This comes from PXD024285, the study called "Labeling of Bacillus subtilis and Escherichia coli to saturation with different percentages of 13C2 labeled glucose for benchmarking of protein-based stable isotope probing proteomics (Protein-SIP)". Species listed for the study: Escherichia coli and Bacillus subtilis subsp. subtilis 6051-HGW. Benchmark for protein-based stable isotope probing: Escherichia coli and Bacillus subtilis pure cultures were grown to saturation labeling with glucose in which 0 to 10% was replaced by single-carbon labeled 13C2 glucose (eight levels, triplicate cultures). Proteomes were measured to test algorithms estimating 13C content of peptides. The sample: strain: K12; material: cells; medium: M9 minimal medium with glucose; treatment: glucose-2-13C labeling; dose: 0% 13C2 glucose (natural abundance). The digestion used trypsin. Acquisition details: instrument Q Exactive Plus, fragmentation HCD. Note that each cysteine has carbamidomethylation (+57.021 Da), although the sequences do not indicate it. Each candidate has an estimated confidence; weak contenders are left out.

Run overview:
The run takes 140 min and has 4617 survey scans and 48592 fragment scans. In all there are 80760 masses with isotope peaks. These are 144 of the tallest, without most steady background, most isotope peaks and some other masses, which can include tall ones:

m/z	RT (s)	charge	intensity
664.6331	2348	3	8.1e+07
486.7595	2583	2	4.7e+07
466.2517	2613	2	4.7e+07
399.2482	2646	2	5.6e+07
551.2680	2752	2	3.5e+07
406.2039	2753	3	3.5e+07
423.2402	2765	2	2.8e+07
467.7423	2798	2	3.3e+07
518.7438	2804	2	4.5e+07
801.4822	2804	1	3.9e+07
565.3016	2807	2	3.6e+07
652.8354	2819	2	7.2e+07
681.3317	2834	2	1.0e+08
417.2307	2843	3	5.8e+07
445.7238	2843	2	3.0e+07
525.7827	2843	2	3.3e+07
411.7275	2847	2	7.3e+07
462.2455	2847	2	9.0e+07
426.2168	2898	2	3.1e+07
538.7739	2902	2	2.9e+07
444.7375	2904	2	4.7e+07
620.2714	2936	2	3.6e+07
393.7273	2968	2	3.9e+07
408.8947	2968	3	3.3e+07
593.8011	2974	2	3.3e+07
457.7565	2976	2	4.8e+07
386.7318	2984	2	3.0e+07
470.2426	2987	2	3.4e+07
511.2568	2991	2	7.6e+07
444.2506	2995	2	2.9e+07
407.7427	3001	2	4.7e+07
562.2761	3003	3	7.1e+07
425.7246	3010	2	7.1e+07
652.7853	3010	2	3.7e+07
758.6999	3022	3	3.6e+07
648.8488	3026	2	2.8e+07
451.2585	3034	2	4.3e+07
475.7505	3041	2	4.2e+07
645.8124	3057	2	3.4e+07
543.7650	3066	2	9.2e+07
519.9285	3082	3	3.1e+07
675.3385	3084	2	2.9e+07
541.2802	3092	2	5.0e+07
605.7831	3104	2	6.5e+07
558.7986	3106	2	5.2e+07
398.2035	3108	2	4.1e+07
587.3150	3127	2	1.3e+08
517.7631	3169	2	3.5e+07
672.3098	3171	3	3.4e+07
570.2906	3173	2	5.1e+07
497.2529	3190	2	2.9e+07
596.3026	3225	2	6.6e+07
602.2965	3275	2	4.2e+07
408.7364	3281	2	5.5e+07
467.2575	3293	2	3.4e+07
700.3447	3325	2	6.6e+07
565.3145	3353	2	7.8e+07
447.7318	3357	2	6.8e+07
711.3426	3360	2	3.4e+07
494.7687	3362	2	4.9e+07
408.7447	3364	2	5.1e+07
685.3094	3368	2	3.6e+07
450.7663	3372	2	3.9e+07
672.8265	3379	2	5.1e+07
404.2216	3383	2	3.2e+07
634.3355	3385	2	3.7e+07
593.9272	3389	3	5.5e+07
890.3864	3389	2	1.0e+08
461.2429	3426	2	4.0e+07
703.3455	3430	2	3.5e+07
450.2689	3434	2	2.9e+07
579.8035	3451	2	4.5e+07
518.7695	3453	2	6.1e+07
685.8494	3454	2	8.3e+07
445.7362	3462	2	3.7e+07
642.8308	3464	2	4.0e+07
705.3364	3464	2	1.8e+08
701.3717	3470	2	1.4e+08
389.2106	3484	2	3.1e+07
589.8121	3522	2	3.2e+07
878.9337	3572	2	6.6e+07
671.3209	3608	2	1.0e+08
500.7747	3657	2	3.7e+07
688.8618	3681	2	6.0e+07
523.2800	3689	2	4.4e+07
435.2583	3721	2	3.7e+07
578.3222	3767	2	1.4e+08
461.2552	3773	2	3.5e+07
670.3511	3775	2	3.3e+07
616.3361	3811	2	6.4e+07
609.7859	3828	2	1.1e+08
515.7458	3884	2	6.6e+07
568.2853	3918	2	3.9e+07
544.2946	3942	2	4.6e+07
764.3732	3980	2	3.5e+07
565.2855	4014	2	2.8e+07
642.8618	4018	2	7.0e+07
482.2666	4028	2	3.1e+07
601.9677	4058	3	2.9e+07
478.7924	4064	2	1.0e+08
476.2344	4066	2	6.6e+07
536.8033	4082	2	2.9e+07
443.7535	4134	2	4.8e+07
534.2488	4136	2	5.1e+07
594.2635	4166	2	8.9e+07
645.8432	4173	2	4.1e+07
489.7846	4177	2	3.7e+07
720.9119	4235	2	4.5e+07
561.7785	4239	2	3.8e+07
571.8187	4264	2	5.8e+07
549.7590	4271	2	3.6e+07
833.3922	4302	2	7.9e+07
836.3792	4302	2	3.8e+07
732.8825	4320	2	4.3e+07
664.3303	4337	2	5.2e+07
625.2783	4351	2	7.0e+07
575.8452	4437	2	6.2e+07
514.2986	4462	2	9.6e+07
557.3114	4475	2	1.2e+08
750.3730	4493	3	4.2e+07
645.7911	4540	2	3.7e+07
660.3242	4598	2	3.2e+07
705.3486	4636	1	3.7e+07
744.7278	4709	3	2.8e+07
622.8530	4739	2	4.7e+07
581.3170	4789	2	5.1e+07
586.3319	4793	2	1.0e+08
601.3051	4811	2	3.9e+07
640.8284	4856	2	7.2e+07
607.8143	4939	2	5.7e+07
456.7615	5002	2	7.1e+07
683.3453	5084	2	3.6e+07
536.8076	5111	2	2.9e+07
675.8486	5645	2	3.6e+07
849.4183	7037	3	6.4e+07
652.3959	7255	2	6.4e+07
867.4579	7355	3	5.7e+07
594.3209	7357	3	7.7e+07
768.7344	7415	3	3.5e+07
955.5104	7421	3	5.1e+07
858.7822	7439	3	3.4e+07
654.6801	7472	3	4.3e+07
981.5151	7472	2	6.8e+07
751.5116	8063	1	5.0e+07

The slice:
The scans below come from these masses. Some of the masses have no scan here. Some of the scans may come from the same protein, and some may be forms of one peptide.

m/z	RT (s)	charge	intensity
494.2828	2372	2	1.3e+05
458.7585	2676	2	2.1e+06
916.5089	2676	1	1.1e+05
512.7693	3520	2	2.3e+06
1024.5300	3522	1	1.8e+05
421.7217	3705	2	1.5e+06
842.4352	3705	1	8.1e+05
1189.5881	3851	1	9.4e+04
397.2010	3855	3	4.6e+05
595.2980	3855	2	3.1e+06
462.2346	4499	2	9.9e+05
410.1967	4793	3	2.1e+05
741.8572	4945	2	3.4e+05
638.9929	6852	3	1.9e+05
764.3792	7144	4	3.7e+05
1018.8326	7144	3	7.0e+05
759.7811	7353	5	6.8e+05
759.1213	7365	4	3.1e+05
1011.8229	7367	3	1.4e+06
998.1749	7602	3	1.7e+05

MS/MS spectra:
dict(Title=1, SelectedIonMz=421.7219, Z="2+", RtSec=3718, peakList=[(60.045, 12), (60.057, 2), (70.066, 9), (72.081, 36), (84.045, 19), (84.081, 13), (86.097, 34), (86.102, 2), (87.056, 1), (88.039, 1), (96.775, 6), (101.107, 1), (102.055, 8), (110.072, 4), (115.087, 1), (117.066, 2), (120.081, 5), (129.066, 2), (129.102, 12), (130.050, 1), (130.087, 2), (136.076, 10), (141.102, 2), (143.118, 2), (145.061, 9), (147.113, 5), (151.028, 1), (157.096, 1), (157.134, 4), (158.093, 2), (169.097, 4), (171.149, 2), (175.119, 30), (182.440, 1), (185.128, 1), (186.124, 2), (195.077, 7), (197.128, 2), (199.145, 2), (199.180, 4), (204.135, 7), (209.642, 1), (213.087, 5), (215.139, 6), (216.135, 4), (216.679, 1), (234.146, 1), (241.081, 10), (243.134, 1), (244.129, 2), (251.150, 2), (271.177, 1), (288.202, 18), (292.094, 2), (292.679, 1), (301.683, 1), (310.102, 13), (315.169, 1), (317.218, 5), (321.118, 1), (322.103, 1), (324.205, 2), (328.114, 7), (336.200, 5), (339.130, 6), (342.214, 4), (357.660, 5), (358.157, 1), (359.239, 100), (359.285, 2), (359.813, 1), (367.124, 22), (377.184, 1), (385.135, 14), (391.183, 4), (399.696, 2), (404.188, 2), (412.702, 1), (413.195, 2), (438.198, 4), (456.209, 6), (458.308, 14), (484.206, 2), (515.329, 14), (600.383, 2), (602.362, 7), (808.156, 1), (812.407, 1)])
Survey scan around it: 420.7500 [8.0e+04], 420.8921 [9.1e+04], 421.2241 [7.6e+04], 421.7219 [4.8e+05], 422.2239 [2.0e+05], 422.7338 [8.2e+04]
Assignment: (pyro)-QESGVALR (0.99)
Assignments:
| m/z | ion |
|---|---|
| 359.239 | y3 |
| 72.081 | imm. V |
| 86.097 | imm. L/I |
| 175.119 | y1 |
| 367.124 | b4-H2O |
| 84.045 | a1 |
| 288.202 | y2 |
| 458.308 | y4 |
| 385.135 | b4 |
| 515.329 | y5 |
| 310.102 | b3-H2O |
| 129.102 | int. GV-CO |
| 60.045 | imm. S |
| 241.081 | b2 |
| 145.061 | int. SG |
| 102.055 | imm. E |
| 328.114 | b3 |
| 602.362 | y6 |
| 456.209 | a5 |
| 213.087 | a2 |
| 157.134 | int. AL-CO |
| 342.214 | y3-NH3 |
| 117.066 | int. SG-CO |
| 484.206 | b5 |
| 244.129 | int. SGV |
| 158.093 | y1-NH3 |
| 271.177 | y2-NH3 |
| 185.128 | int. AL |
| 292.679 | y6-H2O++ |
| 157.096 | int. GV |
| 301.683 | y6++ |

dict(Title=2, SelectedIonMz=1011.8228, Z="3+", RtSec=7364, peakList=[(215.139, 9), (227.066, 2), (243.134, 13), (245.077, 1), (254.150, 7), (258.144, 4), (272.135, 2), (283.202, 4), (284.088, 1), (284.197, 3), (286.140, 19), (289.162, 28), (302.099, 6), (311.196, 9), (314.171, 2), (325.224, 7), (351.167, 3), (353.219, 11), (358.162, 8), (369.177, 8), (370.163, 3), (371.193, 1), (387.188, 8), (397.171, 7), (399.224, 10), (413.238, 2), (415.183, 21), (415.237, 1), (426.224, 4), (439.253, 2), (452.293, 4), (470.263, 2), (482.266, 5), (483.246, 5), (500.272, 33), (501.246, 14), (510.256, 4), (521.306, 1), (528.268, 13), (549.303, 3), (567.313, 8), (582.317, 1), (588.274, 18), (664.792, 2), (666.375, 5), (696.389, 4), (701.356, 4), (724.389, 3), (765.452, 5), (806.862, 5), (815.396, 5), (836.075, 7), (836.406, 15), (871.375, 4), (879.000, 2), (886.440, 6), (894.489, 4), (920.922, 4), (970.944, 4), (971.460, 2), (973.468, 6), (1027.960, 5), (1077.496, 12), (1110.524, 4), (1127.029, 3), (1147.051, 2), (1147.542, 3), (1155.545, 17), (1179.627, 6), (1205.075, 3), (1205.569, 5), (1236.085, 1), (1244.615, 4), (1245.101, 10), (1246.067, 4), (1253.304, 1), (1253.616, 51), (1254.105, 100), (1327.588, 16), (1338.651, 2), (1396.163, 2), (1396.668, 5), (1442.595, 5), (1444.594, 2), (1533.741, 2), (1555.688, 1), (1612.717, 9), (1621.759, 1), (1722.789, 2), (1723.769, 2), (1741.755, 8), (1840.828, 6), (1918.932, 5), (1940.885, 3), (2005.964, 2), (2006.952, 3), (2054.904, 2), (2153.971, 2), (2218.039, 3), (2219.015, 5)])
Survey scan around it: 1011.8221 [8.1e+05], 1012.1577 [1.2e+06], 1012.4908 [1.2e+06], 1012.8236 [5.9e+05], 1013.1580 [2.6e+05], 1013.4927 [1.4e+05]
Assignment: LEDGLPVGVVDVVEGLDGCHSANISPDNR (0.99)
Assignments:
| m/z | ion |
|---|---|
| 1253.616 | y24++ |
| 500.272 | a5 |
| 289.162 | y2 |
| 415.183 | b4 |
| 286.140 | int. DGL |
| 588.274 | y5 |
| 1155.545 | y22++ |
| 1327.588 | y12 |
| 501.246 | y4 |
| 243.134 | b2 |
| 528.268 | b5 |
| 1077.496 | y20++ |
| 353.219 | int. PVGV |
| 1245.101 | y24-NH3++ |
| 399.224 | int. VEGL |
| 215.139 | a2 |
| 1612.717 | y15 |
| 358.162 | b3 |
| 567.313 | int. PVGVVD |
| 387.188 | a4 |
| 1741.755 | y16 |
| 397.171 | b4-H2O |
| 254.150 | int. PVG |
| 973.468 | y9 |
| 302.099 | int. EDG |
| 1840.828 | y17 |
| 886.440 | y8 |
| 815.396 | y7 |
| 1027.960 | y19++ |
| 1396.668 | y27++ M+1 |
| 1442.595 | y13 |
| 1205.569 | y23++ M+1 |
| 806.862 | y15++ |
| 871.375 | y16++ |
| 1110.524 | y10 |
| 920.922 | y17++ |
| 696.389 | a7 |
| 701.356 | y6 |
| 1244.615 | y24-H2O++ |
| 510.256 | b5-H2O |
| 1127.029 | y21++ |
| 1205.075 | y23++ |
| 724.389 | b7 |
| 272.135 | y2-NH3 |
| 1338.651 | y26++ |
| 2054.904 | y19 |
| 1723.769 | y16-H2O |
| 227.066 | int. ED-H2O |
| 1396.163 | y27++ |
| 413.238 | int. VVDV |
| 2153.971 | y20 |
| 314.171 | int. VVD |
| 1555.688 | y14 |
| 245.077 | int. ED |
| 284.088 | int. EDG-H2O |
| 371.193 | int. GVVD |

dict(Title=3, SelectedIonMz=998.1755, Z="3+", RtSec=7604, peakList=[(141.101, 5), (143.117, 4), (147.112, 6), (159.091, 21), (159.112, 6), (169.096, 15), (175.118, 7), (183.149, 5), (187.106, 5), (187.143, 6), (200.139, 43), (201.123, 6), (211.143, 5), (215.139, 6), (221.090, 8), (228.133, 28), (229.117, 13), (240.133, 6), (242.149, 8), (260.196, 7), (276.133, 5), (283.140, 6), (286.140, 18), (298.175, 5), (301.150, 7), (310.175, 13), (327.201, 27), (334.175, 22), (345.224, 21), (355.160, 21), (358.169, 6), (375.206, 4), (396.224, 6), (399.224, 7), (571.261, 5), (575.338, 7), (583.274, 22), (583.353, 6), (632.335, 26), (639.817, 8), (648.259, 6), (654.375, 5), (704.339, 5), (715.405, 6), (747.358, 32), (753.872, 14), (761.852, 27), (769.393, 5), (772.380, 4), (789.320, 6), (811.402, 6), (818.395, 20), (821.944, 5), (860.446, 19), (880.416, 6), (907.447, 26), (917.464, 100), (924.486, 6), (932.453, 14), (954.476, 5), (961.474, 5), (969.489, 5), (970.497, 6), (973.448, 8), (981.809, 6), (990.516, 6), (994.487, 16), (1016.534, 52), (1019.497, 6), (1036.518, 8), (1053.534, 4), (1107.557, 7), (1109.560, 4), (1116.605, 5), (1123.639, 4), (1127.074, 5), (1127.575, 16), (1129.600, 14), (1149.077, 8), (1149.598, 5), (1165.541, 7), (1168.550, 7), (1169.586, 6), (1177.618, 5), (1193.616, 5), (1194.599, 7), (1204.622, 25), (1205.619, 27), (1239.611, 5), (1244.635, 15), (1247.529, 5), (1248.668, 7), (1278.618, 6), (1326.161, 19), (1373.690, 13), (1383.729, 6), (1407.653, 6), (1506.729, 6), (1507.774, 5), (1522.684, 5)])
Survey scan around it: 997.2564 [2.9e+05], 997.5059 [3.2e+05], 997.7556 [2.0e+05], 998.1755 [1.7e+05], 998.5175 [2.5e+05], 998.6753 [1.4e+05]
Assignment: IDLPAADPERVAEEIEDIVGIDATDAVR (0.99)
Assignments:
| m/z | ion |
|---|---|
| 917.464 | y9 |
| 1016.534 | y10 |
| 747.358 | y7 |
| 632.335 | y6 |
| 355.160 | int. PAAD |
| 345.224 | y3 |
| 860.446 | y8 |
| 1326.161 | y25++ |
| 1244.635 | y12 |
| 753.872 | b14++ |
| 1129.600 | y11 |
| 932.453 | b17++ |
| 1373.690 | y13 |
| 229.117 | b2 |
| 1149.077 | y21++ |
| 1248.668 | b12 |
| 175.118 | y1 |
| 240.133 | int. PAA |
| 201.123 | a2 |
| 1506.729 | b14 |
| 1177.618 | b11 |
Probably co-isolated: GDLLLAADEALPAVQSASVDVVWMAEQPLSPGQSYDIK/4 at m/z 996.75, with y1 147.112, y2 260.196, b3 286.140, b4 399.224, b7 654.375, y8 907.447, b10 969.489, y10 1107.557, y11 1204.622

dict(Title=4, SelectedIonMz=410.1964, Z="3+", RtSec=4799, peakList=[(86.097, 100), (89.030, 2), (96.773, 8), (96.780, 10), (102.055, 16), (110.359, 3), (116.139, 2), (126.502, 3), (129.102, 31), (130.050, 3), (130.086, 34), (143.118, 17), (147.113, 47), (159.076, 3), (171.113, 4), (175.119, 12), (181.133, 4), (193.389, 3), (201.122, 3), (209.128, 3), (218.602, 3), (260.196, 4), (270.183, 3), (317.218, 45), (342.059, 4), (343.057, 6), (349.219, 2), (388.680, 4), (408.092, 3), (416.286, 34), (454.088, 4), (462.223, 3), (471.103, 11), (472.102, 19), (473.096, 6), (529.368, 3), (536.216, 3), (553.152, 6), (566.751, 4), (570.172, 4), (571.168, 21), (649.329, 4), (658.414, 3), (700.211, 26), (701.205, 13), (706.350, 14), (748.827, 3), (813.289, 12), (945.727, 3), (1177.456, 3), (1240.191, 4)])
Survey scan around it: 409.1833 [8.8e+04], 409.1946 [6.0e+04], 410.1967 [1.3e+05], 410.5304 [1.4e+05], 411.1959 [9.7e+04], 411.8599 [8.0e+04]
Assignment: unknown

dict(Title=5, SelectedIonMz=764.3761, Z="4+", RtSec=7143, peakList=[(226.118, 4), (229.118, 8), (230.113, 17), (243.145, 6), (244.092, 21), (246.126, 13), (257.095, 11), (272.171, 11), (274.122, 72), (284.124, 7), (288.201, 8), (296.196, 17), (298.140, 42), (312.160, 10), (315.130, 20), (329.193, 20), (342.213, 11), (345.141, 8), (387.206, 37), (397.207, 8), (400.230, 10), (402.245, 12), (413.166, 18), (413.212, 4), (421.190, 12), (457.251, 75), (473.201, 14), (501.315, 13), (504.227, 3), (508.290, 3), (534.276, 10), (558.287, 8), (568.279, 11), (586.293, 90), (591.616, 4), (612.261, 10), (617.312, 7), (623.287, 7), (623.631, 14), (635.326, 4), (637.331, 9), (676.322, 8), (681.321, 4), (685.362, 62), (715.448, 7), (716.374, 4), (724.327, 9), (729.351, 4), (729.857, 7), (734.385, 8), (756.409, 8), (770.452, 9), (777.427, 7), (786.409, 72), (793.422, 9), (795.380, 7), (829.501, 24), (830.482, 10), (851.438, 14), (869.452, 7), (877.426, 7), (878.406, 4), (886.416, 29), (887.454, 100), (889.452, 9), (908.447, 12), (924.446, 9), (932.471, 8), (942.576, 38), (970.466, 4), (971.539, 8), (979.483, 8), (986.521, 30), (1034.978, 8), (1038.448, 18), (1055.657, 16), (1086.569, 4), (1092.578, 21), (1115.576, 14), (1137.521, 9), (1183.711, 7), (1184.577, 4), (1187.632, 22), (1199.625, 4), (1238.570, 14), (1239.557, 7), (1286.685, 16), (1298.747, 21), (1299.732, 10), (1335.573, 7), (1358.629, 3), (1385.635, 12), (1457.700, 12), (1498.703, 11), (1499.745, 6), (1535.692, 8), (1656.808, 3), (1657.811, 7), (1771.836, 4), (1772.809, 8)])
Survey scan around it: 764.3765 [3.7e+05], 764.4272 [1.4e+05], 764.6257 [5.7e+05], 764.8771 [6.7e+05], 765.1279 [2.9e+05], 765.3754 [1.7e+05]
Assignment: ICLFTVSDDGHLVAQDPAEVTTVEGAGPR (0.99)
Assignments:
| m/z | ion |
|---|---|
| 887.454 | y9 |
| 586.293 | y6 |
| 457.251 | y5 |
| 274.122 | b2 |
| 786.409 | y8 |
| 685.362 | y7 |
| 298.140 | int. PAE |
| 387.206 | b3 |
| 986.521 | y10 |
| 886.416 | b16++ |
| 244.092 | int. QD |
| 315.130 | int. AQD |
| 329.193 | y3 |
| 413.166 | int. DPAE |
| 1115.576 | y11 |
| 246.126 | a2 |
| 1457.700 | b13 |
| 421.190 | int. CLF |
| 272.171 | y2 |
| 568.279 | y6-H2O |
| 400.230 | y4 |
| 534.276 | b4 |
| 1034.978 | b19++ |
| 397.207 | int. PAEV |
| 229.118 | int. EV |
| 734.385 | b6 |
| 558.287 | y11++ |
| 877.426 | b16-H2O++ |
| 623.287 | b11++ |
| 617.312 | b5-H2O |
| 284.124 | int. DPA |
| 729.857 | b13++ M+1 |
| 869.452 | y9-H2O |
| 635.326 | b5 |
| 1771.836 | b16 |
| 716.374 | b6-H2O |
| 970.466 | b18++ |
| 729.351 | b13++ |
| 226.118 | int. AGP |
| 1358.629 | b12 |
| 1656.808 | b15 |

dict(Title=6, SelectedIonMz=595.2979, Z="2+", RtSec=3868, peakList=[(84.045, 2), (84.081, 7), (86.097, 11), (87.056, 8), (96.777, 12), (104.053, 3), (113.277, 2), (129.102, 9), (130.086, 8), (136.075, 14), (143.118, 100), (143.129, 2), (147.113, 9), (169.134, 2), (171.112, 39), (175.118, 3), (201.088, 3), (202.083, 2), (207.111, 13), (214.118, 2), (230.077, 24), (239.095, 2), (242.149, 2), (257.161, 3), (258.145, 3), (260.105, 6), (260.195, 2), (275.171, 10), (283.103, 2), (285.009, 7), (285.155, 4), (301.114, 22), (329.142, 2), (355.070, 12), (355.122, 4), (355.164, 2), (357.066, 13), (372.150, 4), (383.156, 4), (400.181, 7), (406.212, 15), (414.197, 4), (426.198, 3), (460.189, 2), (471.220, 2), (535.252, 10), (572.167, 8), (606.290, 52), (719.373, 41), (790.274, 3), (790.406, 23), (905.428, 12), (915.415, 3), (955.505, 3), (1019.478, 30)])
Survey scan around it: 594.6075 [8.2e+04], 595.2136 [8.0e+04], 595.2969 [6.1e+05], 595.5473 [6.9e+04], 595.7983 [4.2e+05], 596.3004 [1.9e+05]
Assignment: AVNDAIAEMQK (0.99)
Assignments:
| m/z | ion |
|---|---|
| 143.118 | a2 |
| 606.290 | y5 |
| 719.373 | y6 |
| 171.112 | b2 |
| 1019.478 | y9 |
| 230.077 | int. ND |
| 790.406 | y7 |
| 301.114 | int. NDA |
| 406.212 | y3 |
| 905.428 | y8 |
| 86.097 | imm. L/I |
| 535.252 | y4 |
| 275.171 | y2 |
| 147.113 | y1 |
| 129.102 | y1-H2O |
| 87.056 | imm. N |
| 130.086 | y1-NH3 |
| 400.181 | b4 |
| 84.081 | imm. K-NH3 |
| 260.105 | int. MQ |
| 285.155 | b3 |
| 383.156 | b4-NH3 |
| 414.197 | int. NDAI |
| 257.161 | a3 |
| 201.088 | int. AE |
| 104.053 | imm. M |
| 258.145 | y2-NH3 |
| 915.415 | b9 |
| 471.220 | b5 |
| 202.083 | int. ND-CO |
| 214.118 | int. VN |
| 329.142 | int. VND |
| 84.045 | imm. E-H2O |

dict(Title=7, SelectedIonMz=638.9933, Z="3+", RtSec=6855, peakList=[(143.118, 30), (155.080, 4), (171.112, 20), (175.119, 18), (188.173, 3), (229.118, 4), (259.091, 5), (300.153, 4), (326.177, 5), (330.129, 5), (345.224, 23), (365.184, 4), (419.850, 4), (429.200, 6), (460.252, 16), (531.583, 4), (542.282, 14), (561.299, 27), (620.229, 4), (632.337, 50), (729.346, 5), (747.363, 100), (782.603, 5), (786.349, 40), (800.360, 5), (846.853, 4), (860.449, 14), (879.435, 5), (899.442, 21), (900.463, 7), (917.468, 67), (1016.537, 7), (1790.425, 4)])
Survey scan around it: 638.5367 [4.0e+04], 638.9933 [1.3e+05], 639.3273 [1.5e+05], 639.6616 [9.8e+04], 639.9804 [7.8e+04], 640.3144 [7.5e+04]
Against scan 3, the neutral mass is about 1077.55 Da lighter. Shared peaks include that scan's y1, y3, y6, y7, y8, y9 and y10.
Assignment: VAEEIEDIVGIDATDAVR (0.99)
Assignments:
| m/z | ion |
|---|---|
| 747.363 | y7 |
| 917.468 | y9 |
| 632.337 | y6 |
| 786.349 | b7 |
| 143.118 | a2 |
| 561.299 | y5 |
| 345.224 | y3 |
| 899.442 | b8 |
| 171.112 | b2 |
| 175.119 | y1 |
| 460.252 | y4 |
| 542.282 | b5 |
| 860.449 | y8 |
| 1016.537 | y10 |
| 429.200 | b4 |
| 729.346 | y7-H2O |
| 330.129 | int. AEE |
| 259.091 | int. EE |
| 300.153 | b3 |
| 229.118 | int. DI |
| 365.184 | y7-H2O++ |

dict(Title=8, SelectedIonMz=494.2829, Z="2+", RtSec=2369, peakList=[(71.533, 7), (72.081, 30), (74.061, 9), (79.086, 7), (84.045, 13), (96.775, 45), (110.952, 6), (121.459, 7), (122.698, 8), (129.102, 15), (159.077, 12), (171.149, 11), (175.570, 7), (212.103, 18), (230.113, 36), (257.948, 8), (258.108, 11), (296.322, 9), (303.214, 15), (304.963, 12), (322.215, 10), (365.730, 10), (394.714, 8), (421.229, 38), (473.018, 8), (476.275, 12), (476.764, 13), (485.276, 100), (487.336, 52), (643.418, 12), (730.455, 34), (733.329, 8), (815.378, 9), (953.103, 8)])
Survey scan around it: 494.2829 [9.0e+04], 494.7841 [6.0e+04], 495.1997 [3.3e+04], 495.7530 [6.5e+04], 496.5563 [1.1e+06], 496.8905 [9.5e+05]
Assignment: QESGVALRK (0.99)
Assignments:
| m/z | ion |
|---|---|
| 485.276 | precursor-H2O++ |
| 487.336 | y4 |
| 421.229 | b8++ |
| 230.113 | a2 |
| 730.455 | y7 |
| 72.081 | imm. V |
| 303.214 | y2 |
| 129.102 | y1-H2O |
| 84.045 | imm. E-H2O |
| 643.418 | y6 |
| 258.108 | b2 |
| 322.215 | y6++ |
| 365.730 | y7++ |

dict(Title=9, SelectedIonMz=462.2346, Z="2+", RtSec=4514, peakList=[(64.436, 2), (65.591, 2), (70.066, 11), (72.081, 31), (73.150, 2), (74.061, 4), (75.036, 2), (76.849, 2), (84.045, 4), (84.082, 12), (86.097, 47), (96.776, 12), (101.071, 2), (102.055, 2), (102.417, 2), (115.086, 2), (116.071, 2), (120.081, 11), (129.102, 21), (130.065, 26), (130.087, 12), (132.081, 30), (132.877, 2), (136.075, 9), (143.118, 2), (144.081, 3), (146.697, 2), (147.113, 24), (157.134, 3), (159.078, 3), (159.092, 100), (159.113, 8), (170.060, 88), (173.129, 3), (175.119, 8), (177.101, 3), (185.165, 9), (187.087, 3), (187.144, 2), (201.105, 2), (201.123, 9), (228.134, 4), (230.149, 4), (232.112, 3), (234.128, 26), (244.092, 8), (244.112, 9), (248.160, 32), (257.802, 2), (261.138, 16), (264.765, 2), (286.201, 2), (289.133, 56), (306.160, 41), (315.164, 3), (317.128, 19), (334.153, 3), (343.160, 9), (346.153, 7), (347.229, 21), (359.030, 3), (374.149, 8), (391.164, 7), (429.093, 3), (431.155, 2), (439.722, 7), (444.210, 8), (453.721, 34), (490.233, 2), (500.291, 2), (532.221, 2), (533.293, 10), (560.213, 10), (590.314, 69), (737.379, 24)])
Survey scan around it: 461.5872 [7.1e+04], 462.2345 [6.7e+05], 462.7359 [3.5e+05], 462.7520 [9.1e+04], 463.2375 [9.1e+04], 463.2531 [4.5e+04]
Assignment: WFGADVTK (0.99)
Assignments:
| m/z | ion |
|---|---|
| 159.092 | imm. W |
| 590.314 | y6 |
| 306.160 | a2 |
| 453.721 | precursor-NH3++ |
| 248.160 | y2 |
| 72.081 | imm. V |
| 737.379 | y7 |
| 147.113 | y1 |
| 129.102 | y1-H2O |
| 347.229 | y3 |
| 130.087 | y1-NH3 |
| 84.082 | imm. K-NH3 |
| 120.081 | imm. F |
| 533.293 | y5 |
| 343.160 | int. GADV |
| 201.123 | int. VT |
| 244.092 | int. GAD |
| 391.164 | int. FGAD |
| 74.061 | imm. T |
| 230.149 | y2-H2O |
| 334.153 | b2 |
| 173.129 | int. VT-CO |

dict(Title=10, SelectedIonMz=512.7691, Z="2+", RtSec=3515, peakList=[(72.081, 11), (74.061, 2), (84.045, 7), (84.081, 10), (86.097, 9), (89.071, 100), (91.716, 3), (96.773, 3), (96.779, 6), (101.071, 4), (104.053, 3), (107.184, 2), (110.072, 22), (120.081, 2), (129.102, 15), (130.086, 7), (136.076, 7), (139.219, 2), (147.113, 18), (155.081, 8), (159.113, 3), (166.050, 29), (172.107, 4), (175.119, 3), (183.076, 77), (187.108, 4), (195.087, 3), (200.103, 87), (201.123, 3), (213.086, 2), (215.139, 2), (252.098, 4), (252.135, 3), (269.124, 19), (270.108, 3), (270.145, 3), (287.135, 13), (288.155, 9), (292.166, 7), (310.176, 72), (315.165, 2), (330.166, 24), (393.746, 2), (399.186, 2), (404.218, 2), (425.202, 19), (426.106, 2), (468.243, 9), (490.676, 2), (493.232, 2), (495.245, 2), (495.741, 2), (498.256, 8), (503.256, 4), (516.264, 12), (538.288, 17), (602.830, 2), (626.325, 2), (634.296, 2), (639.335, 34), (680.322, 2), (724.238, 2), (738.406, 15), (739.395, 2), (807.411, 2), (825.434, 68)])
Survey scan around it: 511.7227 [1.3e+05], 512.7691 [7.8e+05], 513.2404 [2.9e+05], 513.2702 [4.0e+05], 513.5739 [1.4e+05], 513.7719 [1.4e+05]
Assignment: AQSVTLDYK (0.99)
Assignments:
| m/z | ion |
|---|---|
| 200.103 | b2 |
| 183.076 | b2-NH3 |
| 310.176 | y2 |
| 825.434 | y7 |
| 639.335 | y5 |
| 330.166 | int. TLD |
| 269.124 | b3-H2O |
| 425.202 | y3 |
| 147.113 | y1 |
| 538.288 | y4 |
| 738.406 | y6 |
| 129.102 | y1-H2O |
| 287.135 | b3 |
| 72.081 | imm. V |
| 84.081 | imm. K-NH3 |
| 468.243 | y8-H2O++ |
| 86.097 | imm. L/I |
| 288.155 | int. SVT |
| 136.076 | imm. Y |
| 130.086 | y1-NH3 |
| 84.045 | imm. Q-NH3 |
| 292.166 | y2-H2O |
| 172.107 | a2 |
| 187.108 | int. SV |
| 101.071 | imm. Q |
| 270.145 | int. SVT-H2O |
| 159.113 | int. SV-CO |
| 201.123 | int. VT |
| 270.108 | b3-NH3 |
| 315.165 | int. QSV |
| 493.232 | int. TLDY |
| 404.218 | y7-H2O++ |
| 215.139 | int. TL |
| 74.061 | imm. T |

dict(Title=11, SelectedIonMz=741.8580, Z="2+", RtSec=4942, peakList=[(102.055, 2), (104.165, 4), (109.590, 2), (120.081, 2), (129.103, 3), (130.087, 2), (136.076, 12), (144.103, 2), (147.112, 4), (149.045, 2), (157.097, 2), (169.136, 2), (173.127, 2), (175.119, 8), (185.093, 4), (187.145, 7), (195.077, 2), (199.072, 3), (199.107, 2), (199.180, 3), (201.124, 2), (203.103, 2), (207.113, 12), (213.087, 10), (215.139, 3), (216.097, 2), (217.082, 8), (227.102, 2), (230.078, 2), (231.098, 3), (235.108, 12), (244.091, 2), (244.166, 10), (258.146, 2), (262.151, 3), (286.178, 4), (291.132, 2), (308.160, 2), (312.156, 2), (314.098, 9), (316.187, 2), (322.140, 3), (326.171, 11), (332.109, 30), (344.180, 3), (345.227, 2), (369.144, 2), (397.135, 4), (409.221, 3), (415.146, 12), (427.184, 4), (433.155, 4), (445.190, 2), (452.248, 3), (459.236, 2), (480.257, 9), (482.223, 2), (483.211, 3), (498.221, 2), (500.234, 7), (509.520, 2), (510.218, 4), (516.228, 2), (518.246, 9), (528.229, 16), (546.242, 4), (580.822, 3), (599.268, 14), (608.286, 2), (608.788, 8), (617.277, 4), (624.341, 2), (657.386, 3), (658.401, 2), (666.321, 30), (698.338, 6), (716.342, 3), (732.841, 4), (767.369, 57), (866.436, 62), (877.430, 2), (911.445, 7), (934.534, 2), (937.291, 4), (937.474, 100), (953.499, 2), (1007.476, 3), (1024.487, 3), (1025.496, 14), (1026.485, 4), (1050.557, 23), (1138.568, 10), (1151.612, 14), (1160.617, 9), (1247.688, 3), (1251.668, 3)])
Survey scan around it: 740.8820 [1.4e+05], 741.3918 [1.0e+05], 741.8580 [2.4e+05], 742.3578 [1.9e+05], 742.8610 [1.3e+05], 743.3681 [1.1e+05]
Assignment: TN(deam)DTLAVTGEAFSR (0.99)
Assignments:
| m/z | ion |
|---|---|
| 937.474 | y9 |
| 866.436 | y8 |
| 767.369 | y7 |
| 332.109 | b3 |
| 666.321 | y6 |
| 1050.557 | y10 |
| 528.229 | b5-H2O |
| 599.268 | b6-H2O |
| 1151.612 | y11 |
| 415.146 | b4-H2O |
| 235.108 | int. FS |
| 207.113 | int. FS-CO |
| 518.246 | a5 |
| 480.257 | y4 |
| 314.098 | b3-H2O |
| 175.119 | y1 |
| 217.082 | b2 |
| 187.145 | int. TL-CO |
| 698.338 | b7-H2O |
| 617.277 | b6 |
| 286.178 | int. TLA |
| 546.242 | b5 |
| 433.155 | b4 |
| 716.342 | b7 |
| 215.139 | int. TL |
| 262.151 | y2 |
| 199.072 | b2-H2O |
| 409.221 | y3 |
| 201.124 | int. VT |
| 445.190 | int. N(deam)DTL |
| 120.081 | imm. F |
| 102.055 | imm. E |
| 258.146 | int. VTG |
| 173.127 | int. VT-CO |

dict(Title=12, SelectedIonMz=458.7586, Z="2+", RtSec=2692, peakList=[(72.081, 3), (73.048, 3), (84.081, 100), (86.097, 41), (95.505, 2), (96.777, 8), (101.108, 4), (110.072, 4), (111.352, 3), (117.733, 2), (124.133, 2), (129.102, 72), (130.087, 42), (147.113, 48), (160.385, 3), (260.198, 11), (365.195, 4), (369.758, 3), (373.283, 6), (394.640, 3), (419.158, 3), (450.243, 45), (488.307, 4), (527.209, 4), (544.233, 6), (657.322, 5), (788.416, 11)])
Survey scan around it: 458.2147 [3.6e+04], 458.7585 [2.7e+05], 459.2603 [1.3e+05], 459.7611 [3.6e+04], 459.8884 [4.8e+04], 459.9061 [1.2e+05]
Assignment: KGNEDLLK (0.99)
Assignments:
| m/z | ion |
|---|---|
| 84.081 | imm. K-NH3 |
| 129.102 | y1-H2O |
| 147.113 | y1 |
| 450.243 | precursor-NH3++ |
| 130.087 | y1-NH3 |
| 86.097 | imm. L/I |
| 260.198 | y2 |
| 788.416 | y7 |
| 544.233 | b5 |
| 373.283 | y3 |
| 657.322 | b6 |
| 527.209 | b5-NH3 |
| 101.108 | a1 |
| 488.307 | y4 |

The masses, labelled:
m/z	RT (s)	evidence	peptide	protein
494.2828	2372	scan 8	QESGVALRK	tcyJ
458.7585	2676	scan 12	KGNEDLLK	tcyJ
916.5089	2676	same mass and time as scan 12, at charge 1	KGNEDLLK	tcyJ
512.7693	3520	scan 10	AQSVTLDYK	lepA
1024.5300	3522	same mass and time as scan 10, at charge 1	AQSVTLDYK	lepA
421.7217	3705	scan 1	(pyro)-QESGVALR	tcyJ
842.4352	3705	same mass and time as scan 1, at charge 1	(pyro)-QESGVALR	tcyJ
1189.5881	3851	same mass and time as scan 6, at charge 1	AVNDAIAEMQK	tcyJ
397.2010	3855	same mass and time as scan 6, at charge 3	AVNDAIAEMQK	tcyJ
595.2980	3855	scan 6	AVNDAIAEMQK	tcyJ
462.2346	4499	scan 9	WFGADVTK	tcyJ
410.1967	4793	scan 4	no label	-
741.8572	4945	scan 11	TN(deam)DTLAVTGEAFSR	tcyJ
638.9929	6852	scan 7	VAEEIEDIVGIDATDAVR	lepA
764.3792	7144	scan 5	ICLFTVSDDGHLVAQDPAEVTTVEGAGPR	pgl
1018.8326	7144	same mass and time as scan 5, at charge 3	ICLFTVSDDGHLVAQDPAEVTTVEGAGPR	pgl
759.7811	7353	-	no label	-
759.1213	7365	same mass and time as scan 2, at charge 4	LEDGLPVGVVDVVEGLDGCHSANISPDNR	pgl
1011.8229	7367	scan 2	LEDGLPVGVVDVVEGLDGCHSANISPDNR	pgl
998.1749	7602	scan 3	IDLPAADPERVAEEIEDIVGIDATDAVR	lepA

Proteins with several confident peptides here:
- Scans 1, 6, 8, 9, 11 and 12: 6 peptides of L-cystine-binding protein TcyJ (tcyJ, P0AEM9). These scans cover residues 208-248 and 259-266 of its 266 residues.
- Scans 2 and 5: 2 peptides of 6-phosphogluconolactonase (pgl, P52697). These scans cover residues 111-139 and 151-179 of its 331 residues.
- Scans 3, 7 and 10: 3 peptides of Elongation factor 4 (lepA, P60787). These scans cover residues 56-64 and 133-160 of its 599 residues.